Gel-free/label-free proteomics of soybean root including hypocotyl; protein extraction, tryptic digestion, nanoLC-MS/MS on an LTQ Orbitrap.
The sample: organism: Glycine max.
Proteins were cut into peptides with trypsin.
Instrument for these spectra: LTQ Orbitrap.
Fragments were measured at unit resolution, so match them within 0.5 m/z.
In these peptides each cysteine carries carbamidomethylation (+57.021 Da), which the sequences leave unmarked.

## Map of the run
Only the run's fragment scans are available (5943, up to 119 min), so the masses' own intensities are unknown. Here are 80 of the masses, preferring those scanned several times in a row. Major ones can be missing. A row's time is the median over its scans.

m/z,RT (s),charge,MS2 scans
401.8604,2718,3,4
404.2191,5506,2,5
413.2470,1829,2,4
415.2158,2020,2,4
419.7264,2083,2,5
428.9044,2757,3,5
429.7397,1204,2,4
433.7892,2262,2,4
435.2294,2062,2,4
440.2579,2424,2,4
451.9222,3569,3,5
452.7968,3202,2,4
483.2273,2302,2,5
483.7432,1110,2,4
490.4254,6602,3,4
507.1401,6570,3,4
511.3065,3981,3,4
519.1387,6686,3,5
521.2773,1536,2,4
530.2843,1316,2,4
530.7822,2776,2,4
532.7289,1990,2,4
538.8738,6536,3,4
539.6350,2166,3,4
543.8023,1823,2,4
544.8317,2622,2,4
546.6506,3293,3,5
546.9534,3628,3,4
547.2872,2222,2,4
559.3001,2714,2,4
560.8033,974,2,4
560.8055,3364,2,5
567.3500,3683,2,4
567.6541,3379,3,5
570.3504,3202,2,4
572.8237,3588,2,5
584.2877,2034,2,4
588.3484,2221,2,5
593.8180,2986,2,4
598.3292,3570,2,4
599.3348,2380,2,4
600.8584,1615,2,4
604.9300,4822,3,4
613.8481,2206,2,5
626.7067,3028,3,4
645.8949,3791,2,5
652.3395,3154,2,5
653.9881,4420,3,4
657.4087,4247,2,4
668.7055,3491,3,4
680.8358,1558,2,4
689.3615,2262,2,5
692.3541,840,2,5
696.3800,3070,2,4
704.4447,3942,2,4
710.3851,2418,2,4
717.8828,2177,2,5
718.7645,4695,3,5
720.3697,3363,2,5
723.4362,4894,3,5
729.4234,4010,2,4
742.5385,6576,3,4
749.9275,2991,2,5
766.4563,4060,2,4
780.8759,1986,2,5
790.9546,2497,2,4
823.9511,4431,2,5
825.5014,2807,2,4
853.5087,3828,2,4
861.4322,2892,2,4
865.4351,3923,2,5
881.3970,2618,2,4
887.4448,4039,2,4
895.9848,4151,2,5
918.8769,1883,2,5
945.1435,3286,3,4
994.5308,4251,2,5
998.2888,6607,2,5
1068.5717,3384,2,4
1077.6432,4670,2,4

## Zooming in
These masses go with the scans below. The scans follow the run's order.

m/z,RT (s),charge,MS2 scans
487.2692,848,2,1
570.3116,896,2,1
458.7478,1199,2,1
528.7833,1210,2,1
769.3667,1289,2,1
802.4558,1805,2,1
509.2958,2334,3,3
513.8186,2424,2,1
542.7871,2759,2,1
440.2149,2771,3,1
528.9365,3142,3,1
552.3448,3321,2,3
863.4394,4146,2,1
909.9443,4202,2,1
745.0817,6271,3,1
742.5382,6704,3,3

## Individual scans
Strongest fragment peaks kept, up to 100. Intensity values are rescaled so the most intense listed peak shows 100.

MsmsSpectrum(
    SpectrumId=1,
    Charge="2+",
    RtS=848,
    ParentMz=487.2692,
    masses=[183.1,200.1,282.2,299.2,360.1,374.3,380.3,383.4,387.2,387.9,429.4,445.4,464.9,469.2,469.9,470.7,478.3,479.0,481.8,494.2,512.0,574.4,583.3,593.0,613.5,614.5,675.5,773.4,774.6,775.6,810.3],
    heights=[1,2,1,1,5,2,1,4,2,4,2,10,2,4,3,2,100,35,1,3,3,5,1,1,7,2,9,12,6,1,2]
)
Possible sequences:
1) QAVTEANLK (confidence 0.99)
Annotated peaks: 200.1 = b2+, 374.3 = y3+, 383.4 = b4-NH3+, 387.9 = y7++, 445.4 = y4+, 478.3 = p-H2O++, 574.4 = y5+, 675.5 = y6+

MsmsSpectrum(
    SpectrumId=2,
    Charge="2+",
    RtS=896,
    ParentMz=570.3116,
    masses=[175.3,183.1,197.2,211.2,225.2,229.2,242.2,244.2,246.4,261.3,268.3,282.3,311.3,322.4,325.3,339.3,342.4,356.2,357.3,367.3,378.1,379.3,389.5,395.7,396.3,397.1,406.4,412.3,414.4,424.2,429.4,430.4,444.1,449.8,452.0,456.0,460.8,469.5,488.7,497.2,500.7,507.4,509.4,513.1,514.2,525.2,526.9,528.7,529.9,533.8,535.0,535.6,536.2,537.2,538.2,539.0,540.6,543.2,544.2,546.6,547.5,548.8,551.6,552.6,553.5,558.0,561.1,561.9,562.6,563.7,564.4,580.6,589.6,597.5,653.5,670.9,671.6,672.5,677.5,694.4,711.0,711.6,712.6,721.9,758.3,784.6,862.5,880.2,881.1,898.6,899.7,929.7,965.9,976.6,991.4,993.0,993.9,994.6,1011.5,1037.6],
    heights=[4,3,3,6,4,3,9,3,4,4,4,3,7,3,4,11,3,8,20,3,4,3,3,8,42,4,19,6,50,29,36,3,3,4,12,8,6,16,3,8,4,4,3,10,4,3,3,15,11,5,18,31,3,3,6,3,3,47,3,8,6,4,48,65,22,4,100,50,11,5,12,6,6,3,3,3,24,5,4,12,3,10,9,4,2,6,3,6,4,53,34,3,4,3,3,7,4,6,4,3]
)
Possible sequences:
1) LQNLQNPANK (confidence 0.99)
Annotated peaks: 225.2 = b2-NH3+, 242.2 = b2+, 244.2 = y2-NH3+, 261.3 = y2+, 339.3 = b3-NH3+, 356.2 = b3+, 429.4 = y4+, 430.4 = y4+ iso1, 469.5 = b4+, 543.2 = y5+, 544.2 = y5+ iso1, 561.1 = p-H2O++, 597.5 = b5+, 671.6 = y6+, 672.5 = y6+ iso1, 694.4 = b6-NH3+, 711.6 = b6+, 784.6 = y7+, 862.5 = b8-NH3+, 898.6 = y8+, 899.7 = y8+ iso1, 976.6 = b9-NH3+

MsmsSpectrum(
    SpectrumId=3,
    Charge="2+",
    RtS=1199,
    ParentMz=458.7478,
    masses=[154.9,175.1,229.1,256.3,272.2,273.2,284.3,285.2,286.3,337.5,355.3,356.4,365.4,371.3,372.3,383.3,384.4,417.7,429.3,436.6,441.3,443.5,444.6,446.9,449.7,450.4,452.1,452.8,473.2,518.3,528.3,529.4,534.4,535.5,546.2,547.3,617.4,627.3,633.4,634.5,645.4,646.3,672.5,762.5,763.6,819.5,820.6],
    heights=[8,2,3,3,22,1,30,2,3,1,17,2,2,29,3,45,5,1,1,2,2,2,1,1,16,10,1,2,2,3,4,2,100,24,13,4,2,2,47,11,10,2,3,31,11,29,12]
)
Possible sequences:
1) PGEVYVPR (confidence 0.99)
Annotated peaks: 256.3 = a3+, 272.2 = y2+, 284.3 = b3+, 355.3 = a4+, 371.3 = y3+, 372.3 = y3+ iso1, 383.3 = b4+, 384.4 = b4+ iso1, 449.7 = p-H2O++, 518.3 = a5+, 528.3 = b5-H2O+, 529.4 = b5-H2O+ iso1, 534.4 = y4+, 535.5 = y4+ iso1, 546.2 = b5+, 547.3 = b5+ iso1, 633.4 = y5+, 634.5 = y5+ iso1, 645.4 = b6+, 646.3 = b6+ iso1, 762.5 = y6+, 763.6 = y6+ iso1, 819.5 = y7+, 820.6 = y7+ iso1

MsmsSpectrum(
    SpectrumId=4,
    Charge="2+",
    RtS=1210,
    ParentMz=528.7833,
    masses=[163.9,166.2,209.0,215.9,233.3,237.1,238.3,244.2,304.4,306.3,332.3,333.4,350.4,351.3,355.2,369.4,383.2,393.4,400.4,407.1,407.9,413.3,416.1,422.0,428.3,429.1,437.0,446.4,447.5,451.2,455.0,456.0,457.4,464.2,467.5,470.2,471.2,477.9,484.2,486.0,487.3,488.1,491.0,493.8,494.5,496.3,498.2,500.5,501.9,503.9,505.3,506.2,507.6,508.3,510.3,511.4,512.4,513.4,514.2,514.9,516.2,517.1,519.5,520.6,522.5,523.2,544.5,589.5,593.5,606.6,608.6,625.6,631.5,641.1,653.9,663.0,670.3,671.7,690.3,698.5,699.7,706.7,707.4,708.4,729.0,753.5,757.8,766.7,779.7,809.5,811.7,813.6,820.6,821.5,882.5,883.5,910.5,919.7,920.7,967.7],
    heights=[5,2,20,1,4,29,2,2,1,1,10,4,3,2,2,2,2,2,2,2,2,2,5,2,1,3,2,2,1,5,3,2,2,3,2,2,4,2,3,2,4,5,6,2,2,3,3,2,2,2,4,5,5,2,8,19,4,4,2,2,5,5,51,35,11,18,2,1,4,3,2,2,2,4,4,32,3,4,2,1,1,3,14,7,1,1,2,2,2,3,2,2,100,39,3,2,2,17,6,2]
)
Possible sequences:
1) HVINAAFER (confidence 0.99)
Annotated peaks: 209.0 = a2+, 237.1 = b2+, 332.3 = b3-H2O+, 350.4 = b3+, 519.5 = p-H2O++, 522.5 = y4+, 593.5 = y5+, 606.6 = b6+, 707.4 = y6+, 708.4 = y6+ iso1, 820.6 = y7+, 821.5 = y7+ iso1, 882.5 = b8+, 919.7 = y8+, 920.7 = y8+ iso1

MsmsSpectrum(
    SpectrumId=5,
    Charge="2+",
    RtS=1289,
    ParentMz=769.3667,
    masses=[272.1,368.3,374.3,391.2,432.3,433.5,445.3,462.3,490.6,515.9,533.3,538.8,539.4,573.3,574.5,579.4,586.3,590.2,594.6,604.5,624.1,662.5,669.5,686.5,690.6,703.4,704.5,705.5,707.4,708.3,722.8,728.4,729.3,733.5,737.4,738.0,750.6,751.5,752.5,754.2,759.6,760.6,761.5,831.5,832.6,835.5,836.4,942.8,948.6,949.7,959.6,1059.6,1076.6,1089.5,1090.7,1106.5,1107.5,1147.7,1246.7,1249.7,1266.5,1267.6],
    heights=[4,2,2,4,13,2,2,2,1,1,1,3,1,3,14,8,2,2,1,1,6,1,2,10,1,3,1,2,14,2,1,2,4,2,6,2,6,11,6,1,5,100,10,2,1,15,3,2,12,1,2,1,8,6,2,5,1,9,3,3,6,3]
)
Possible sequences:
1) QYVAQLQQM(ox)CPR (confidence 0.99)
Annotated peaks: 272.1 = y2+, 391.2 = b3+, 432.3 = y3+, 433.5 = y3+ iso1, 538.8 = y8++, 573.3 = b5-NH3+, 574.5 = y9++, 579.4 = y4+, 590.2 = b5+, 624.1 = y10++, 686.5 = b6-NH3+, 703.4 = b6+, 704.5 = b6+ iso1, 707.4 = y5+, 708.3 = y5+ iso1, 760.6 = p-H2O++, 831.5 = b7+, 832.6 = b7+ iso1, 835.5 = y6+, 836.4 = y6+ iso1, 948.6 = y7+, 949.7 = y7+ iso1, 959.6 = b8+, 1076.6 = y8+, 1089.5 = b9-NH3+, 1090.7 = b9-NH3+ iso1, 1106.5 = b9+, 1107.5 = b9+ iso1, 1147.7 = y9+, 1246.7 = y10+, 1249.7 = b10-NH3+, 1266.5 = b10+, 1267.6 = b10+ iso1

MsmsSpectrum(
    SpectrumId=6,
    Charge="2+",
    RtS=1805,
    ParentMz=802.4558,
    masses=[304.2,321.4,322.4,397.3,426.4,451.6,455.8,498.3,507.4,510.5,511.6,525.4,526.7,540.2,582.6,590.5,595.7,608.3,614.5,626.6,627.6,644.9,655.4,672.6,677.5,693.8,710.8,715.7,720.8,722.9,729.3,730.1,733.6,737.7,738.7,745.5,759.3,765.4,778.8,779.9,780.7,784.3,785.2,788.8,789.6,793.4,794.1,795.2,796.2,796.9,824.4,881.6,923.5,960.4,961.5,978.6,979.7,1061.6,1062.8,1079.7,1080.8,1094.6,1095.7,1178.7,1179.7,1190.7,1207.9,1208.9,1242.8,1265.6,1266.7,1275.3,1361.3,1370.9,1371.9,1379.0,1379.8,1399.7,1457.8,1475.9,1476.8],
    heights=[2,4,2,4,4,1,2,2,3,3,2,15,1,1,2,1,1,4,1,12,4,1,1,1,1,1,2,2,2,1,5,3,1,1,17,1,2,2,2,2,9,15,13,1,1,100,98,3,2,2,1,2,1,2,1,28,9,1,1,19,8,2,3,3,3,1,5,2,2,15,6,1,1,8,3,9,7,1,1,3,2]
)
Possible sequences:
1) KPLSVTPGNTVLYSK (confidence 0.99)
Annotated peaks: 321.4 = b3-H2O+, 397.3 = y3+, 426.4 = b4+, 507.4 = b5-H2O+, 510.5 = y4+, 525.4 = b5+, 626.6 = b6+, 627.6 = b6+ iso1, 738.7 = y14++, 780.7 = b8+, 793.4 = p-H2O++, 881.6 = y8+, 978.6 = y9+, 979.7 = y9+ iso1, 1079.7 = y10+, 1080.8 = y10+ iso1, 1178.7 = y11+, 1179.7 = y11+ iso1, 1207.9 = b12+, 1208.9 = b12+ iso1, 1265.6 = y12+, 1266.7 = y12+ iso1, 1370.9 = b13+, 1371.9 = b13+ iso1, 1379.0 = y13+, 1475.9 = y14+, 1476.8 = y14+ iso1

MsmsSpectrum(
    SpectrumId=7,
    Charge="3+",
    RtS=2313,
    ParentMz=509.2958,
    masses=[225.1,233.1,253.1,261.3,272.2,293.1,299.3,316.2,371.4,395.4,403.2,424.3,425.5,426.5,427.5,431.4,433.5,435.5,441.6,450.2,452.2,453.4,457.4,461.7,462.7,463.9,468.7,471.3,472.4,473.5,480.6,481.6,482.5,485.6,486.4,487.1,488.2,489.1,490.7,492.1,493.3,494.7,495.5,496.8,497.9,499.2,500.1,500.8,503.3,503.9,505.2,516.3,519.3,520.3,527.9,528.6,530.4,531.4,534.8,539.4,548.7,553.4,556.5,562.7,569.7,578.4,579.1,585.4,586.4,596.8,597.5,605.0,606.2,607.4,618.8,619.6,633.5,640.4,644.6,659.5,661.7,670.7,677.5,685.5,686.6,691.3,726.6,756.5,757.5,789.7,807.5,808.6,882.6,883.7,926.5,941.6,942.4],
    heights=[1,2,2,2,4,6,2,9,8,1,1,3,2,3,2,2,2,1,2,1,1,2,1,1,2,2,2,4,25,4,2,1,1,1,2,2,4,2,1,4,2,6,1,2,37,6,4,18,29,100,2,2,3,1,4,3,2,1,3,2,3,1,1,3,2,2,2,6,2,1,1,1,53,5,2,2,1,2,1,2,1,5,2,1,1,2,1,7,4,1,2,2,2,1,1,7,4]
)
Possible sequences:
1) WESIKPTVITVPR (confidence 0.99)
Annotated peaks: 272.2 = y2+, 316.2 = b2+, 371.4 = y3+ or b6++, 471.3 = b8++, 472.4 = y4+, 473.5 = y4+ iso1, 503.3 = p-H2O+++, 527.9 = b9++, 562.7 = y10++, 585.4 = y5+, 586.4 = y5+ iso1, 606.2 = y11++, 670.7 = y12++, 941.6 = b8+, 942.4 = b8+ iso1

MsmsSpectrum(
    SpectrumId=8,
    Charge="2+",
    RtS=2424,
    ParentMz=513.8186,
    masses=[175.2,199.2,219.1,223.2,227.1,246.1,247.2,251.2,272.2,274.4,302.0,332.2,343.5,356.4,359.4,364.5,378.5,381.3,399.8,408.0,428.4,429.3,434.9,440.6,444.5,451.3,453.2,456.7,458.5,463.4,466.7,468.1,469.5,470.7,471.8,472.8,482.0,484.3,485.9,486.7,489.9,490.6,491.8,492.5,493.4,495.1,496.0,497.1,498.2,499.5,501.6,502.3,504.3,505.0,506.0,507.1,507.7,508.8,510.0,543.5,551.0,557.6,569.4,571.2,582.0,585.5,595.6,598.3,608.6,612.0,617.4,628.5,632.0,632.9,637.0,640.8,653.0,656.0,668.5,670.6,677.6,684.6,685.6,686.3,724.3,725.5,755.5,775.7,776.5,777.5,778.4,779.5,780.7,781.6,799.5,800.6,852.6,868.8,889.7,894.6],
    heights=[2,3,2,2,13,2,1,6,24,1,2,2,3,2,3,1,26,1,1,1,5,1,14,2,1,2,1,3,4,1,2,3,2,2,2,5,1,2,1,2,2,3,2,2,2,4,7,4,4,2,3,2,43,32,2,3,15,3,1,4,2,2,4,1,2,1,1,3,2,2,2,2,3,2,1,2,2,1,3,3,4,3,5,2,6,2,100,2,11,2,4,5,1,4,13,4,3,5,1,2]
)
Possible sequences:
1) SAIPSLVLAR (confidence 0.99)
Annotated peaks: 175.2 = y1+, 272.2 = b3+, 359.4 = y3+, 378.5 = y7++, 434.9 = y8++, 458.5 = y4+, 505.0 = p-H2O++, 569.4 = b6+, 668.5 = b7+, 755.5 = y7+, 781.6 = b8+, 852.6 = b9+, 868.8 = y8+

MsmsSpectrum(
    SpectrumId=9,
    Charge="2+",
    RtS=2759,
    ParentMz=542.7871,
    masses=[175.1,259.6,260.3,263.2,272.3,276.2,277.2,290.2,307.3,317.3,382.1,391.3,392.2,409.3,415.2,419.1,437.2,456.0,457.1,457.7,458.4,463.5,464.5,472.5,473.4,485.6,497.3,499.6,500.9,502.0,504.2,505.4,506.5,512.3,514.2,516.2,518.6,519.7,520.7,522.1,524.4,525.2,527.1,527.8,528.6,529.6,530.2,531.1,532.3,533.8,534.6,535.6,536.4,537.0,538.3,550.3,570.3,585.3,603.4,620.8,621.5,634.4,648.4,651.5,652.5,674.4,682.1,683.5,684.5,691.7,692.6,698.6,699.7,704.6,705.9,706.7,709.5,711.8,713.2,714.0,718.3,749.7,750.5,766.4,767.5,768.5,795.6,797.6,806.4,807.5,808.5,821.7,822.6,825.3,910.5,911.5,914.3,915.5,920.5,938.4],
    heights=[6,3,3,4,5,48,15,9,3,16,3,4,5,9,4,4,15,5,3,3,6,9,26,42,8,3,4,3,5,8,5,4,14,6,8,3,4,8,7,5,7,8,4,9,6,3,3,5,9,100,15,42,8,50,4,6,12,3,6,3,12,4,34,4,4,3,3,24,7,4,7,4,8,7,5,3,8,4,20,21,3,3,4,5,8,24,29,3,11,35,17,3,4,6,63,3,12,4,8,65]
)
Possible sequences:
1) SSDFLAFGIK (confidence 0.99)
Annotated peaks: 175.1 = b2+, 272.3 = b3-H2O+, 290.2 = b3+, 317.3 = y3+, 409.3 = a4+, 437.2 = b4+, 464.5 = y4+, 532.3 = b5-H2O+, 533.8 = p-H2O++, 535.6 = y5+, 550.3 = b5+, 603.4 = b6-H2O+, 621.5 = b6+, 648.4 = y6+, 750.5 = b7-H2O+, 768.5 = b7+, 795.6 = y7+, 807.5 = b8-H2O+, 808.5 = b8-H2O+ iso1, 910.5 = y8+, 911.5 = y8+ iso1, 920.5 = b9-H2O+, 938.4 = b9+

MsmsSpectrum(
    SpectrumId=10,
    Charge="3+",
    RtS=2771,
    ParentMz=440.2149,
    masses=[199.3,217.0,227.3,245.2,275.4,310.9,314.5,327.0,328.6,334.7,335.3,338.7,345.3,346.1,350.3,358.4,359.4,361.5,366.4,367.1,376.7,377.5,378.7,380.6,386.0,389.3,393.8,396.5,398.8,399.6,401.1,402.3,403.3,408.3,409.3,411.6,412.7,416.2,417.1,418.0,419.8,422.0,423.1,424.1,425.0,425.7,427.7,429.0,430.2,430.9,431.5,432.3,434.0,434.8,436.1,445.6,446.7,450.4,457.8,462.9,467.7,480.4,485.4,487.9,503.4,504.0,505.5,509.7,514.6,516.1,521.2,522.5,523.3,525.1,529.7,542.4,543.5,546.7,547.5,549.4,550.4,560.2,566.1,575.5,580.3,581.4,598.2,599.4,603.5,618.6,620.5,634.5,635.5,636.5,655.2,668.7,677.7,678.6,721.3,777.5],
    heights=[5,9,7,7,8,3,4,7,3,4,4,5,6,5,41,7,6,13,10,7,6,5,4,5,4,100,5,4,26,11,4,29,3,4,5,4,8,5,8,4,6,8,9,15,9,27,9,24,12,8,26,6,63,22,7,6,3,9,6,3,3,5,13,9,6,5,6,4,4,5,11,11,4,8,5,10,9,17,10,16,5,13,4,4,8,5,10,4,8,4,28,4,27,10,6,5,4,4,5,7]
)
Possible sequences: unknown

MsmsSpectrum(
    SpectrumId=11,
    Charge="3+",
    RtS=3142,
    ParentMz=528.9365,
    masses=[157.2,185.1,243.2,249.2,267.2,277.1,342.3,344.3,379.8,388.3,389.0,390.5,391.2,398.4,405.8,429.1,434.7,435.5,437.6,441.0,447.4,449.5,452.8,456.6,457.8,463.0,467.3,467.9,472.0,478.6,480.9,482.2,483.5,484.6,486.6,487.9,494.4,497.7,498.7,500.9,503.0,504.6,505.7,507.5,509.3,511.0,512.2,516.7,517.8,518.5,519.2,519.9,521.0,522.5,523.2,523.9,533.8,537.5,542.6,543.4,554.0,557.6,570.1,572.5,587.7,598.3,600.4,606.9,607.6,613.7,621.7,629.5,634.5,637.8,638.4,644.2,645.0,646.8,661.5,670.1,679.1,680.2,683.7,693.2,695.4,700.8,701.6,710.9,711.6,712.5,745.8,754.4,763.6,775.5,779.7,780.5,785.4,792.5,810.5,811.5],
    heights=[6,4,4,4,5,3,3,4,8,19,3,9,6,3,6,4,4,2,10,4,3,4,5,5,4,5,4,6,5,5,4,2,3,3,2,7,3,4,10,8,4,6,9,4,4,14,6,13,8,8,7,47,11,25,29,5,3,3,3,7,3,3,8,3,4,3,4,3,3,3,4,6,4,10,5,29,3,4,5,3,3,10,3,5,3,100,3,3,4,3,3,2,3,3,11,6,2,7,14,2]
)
Possible sequences:
1) YFWTLVNQPNFR (confidence 0.98)
Annotated peaks: 388.3 = y6++, 437.6 = y7++, 523.2 = p-H2O+++, 598.3 = b4+, 637.8 = y10++, 644.2 = y5-NH3+, 810.5 = b6+, 811.5 = b6+ iso1

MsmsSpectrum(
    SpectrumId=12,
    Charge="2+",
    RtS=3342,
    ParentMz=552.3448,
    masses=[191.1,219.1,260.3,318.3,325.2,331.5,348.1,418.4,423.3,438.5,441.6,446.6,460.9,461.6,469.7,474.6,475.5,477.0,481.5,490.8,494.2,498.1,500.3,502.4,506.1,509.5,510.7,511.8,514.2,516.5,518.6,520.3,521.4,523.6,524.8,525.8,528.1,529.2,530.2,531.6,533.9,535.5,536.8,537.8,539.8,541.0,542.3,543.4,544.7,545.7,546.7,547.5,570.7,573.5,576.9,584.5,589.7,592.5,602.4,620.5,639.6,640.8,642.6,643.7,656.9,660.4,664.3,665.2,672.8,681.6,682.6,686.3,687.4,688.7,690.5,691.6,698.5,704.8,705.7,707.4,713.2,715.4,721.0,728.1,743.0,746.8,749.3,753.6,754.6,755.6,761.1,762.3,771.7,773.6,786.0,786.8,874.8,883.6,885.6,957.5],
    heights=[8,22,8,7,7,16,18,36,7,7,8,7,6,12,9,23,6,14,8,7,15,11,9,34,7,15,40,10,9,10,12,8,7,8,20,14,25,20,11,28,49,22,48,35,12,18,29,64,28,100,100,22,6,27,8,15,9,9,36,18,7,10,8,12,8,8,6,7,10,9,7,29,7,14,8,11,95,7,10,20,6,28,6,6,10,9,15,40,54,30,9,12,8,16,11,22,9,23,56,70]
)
Possible sequences:
1) FAVALALSALK (confidence 0.99)
Annotated peaks: 191.1 = a2+, 219.1 = b2+, 260.3 = y2+, 318.3 = b3+, 418.4 = y4+, 502.4 = b5+, 543.4 = p-H2O++, 573.5 = b6+, 602.4 = y6+, 686.3 = b7+, 687.4 = b7+ iso1, 715.4 = y7+, 773.6 = b8+, 885.6 = y9+, 957.5 = b10+

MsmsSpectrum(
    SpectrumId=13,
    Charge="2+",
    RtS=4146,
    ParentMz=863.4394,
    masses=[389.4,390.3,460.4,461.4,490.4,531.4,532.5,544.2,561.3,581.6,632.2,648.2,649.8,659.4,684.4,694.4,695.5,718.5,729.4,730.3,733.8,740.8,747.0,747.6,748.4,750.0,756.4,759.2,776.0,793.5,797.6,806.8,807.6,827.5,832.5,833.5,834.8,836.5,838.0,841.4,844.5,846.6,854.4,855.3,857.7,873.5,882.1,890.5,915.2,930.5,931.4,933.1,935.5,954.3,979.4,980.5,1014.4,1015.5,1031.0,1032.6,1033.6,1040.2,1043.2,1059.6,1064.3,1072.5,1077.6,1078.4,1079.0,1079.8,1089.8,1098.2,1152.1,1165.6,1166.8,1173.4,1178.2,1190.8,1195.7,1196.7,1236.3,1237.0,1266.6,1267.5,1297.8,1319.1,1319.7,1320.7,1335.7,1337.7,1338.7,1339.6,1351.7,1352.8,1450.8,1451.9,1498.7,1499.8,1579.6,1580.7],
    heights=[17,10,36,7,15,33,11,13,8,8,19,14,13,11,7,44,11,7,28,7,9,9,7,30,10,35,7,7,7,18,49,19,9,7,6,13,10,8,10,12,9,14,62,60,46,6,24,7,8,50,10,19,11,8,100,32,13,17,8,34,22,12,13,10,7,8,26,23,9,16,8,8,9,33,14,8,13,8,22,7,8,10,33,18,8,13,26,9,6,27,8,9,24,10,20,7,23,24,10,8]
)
Possible sequences:
1) NLFDASVDAVYAALEK (confidence 0.99)
Annotated peaks: 389.4 = y3+, 460.4 = y4+, 461.4 = y4+ iso1, 490.4 = b4+ or y9++, 531.4 = y5+, 532.5 = y5+ iso1, 544.2 = b5-NH3+, 561.3 = b5+, 648.2 = b6+, 694.4 = y6+, 695.5 = y6+ iso1, 729.4 = b7-H2O+, 747.6 = b7+, 748.4 = b7+ iso1, 750.0 = y14++, 793.5 = y7+, 854.4 = p-H2O++, 915.2 = b9-H2O+, 979.4 = y9+, 980.5 = y9+ iso1, 1014.4 = b10-H2O+, 1015.5 = b10-NH3+, 1032.6 = b10+, 1033.6 = b10+ iso1, 1165.6 = y11+, 1166.8 = y11+ iso1, 1195.7 = b11+, 1196.7 = b11+ iso1, 1266.6 = b12+, 1267.5 = b12+ iso1, 1319.7 = b13-H2O+, 1320.7 = b13-H2O+ iso1, 1337.7 = b13+, 1338.7 = b13+ iso1, 1351.7 = y13+, 1352.8 = y13+ iso1, 1450.8 = b14+, 1451.9 = b14+ iso1, 1498.7 = y14+, 1499.8 = y14+ iso1, 1579.6 = b15+, 1580.7 = b15+ iso1

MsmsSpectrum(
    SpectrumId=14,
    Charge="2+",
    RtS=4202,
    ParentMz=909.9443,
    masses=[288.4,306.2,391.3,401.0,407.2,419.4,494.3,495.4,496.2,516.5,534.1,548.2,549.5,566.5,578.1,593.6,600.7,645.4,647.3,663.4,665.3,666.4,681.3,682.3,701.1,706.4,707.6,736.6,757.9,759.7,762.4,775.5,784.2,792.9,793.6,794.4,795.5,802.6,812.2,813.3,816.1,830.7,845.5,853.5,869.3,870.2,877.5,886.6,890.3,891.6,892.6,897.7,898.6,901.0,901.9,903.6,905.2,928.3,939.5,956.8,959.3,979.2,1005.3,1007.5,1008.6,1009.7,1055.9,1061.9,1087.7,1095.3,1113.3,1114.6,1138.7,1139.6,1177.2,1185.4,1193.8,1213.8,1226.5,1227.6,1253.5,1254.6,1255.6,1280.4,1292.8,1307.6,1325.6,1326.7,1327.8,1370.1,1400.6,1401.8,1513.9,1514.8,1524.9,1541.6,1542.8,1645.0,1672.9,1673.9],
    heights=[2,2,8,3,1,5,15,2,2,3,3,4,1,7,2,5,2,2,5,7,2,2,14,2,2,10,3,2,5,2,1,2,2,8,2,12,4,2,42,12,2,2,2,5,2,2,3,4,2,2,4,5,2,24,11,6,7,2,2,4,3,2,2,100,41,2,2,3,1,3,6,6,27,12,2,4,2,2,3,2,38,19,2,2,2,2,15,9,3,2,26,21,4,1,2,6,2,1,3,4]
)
Possible sequences:
1) FSALFDMPGFLVSEMK (confidence 0.99)
Annotated peaks: 391.3 = a4+, 401.0 = b4-H2O+, 494.3 = y4+, 495.4 = y4+ iso1, 548.2 = b5-H2O+, 681.3 = b6+, 682.3 = b6+ iso1, 706.4 = y6+, 707.6 = y6+ iso1, 792.9 = y14++, 794.4 = b7-H2O+, 795.5 = b7-H2O+ iso1, 812.2 = b7+, 813.3 = b7+ iso1, 853.5 = y7+, 901.0 = p-H2O++, 1007.5 = y9+, 1008.6 = y9+ iso1, 1113.3 = b10+, 1138.7 = y10+, 1139.6 = y10+ iso1, 1226.5 = b11+, 1227.6 = b11+ iso1, 1253.5 = y11+, 1254.6 = y11+ iso1, 1325.6 = b12+, 1326.7 = b12+ iso1, 1400.6 = y12+, 1541.6 = b14+, 1672.9 = b15+, 1673.9 = b15+ iso1

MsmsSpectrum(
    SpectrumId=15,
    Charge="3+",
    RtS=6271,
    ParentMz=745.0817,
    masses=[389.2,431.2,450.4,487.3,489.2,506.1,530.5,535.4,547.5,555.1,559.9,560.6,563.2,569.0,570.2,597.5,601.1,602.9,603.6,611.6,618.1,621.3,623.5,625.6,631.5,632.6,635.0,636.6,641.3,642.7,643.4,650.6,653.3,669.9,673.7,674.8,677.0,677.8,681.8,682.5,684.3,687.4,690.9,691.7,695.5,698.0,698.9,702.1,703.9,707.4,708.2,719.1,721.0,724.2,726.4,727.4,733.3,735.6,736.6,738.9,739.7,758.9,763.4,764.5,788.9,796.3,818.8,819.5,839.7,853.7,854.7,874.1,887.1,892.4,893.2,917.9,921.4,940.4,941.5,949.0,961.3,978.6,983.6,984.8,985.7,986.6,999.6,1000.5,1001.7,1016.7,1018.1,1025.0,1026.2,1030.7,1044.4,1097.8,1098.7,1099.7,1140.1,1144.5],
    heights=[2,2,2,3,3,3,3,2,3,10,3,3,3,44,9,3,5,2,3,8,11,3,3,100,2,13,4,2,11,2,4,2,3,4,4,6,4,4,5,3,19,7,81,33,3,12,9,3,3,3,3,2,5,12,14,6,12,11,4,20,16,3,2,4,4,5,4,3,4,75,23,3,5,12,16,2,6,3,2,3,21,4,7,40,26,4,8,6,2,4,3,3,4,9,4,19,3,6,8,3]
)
Possible sequences:
1) IAGAHFFSPAHIMPLLEIIR (confidence 0.99)
Annotated peaks: 450.4 = b5+, 530.5 = y4+, 569.0 = b11++, 597.5 = b6+, 618.1 = y10++, 625.6 = b12++, 641.3 = y16+++, 690.9 = b13++, 726.4 = b7-H2O+, 727.4 = b7-H2O+ iso1, 853.7 = y7+, 854.7 = y7+ iso1, 892.4 = y15++, 961.3 = y16++, 984.8 = y8+, 985.7 = y8+ iso1, 999.6 = b10+, 1000.5 = b10+ iso1, 1097.8 = y9+, 1098.7 = y9+ iso1

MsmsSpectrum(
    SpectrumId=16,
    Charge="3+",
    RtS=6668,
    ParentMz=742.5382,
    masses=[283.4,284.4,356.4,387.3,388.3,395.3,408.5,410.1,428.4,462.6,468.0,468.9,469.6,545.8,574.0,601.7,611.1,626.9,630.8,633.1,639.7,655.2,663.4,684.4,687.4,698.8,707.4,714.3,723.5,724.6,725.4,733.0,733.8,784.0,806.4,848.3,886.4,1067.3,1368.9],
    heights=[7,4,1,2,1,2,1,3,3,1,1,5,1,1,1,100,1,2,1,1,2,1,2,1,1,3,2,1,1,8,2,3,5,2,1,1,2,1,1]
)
Possible sequences: unidentified

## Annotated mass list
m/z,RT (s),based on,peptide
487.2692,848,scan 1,QAVTEANLK
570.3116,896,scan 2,LQNLQNPANK
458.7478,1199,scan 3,PGEVYVPR
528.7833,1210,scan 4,HVINAAFER
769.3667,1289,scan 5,QYVAQLQQM(ox)CPR
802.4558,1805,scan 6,KPLSVTPGNTVLYSK
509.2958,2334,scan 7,WESIKPTVITVPR
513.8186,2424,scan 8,SAIPSLVLAR
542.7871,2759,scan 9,SSDFLAFGIK
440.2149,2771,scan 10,unlabelled
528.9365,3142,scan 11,YFWTLVNQPNFR
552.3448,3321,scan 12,FAVALALSALK
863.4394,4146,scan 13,NLFDASVDAVYAALEK
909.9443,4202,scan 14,FSALFDMPGFLVSEMK
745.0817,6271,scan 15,IAGAHFFSPAHIMPLLEIIR
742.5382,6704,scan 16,unlabelled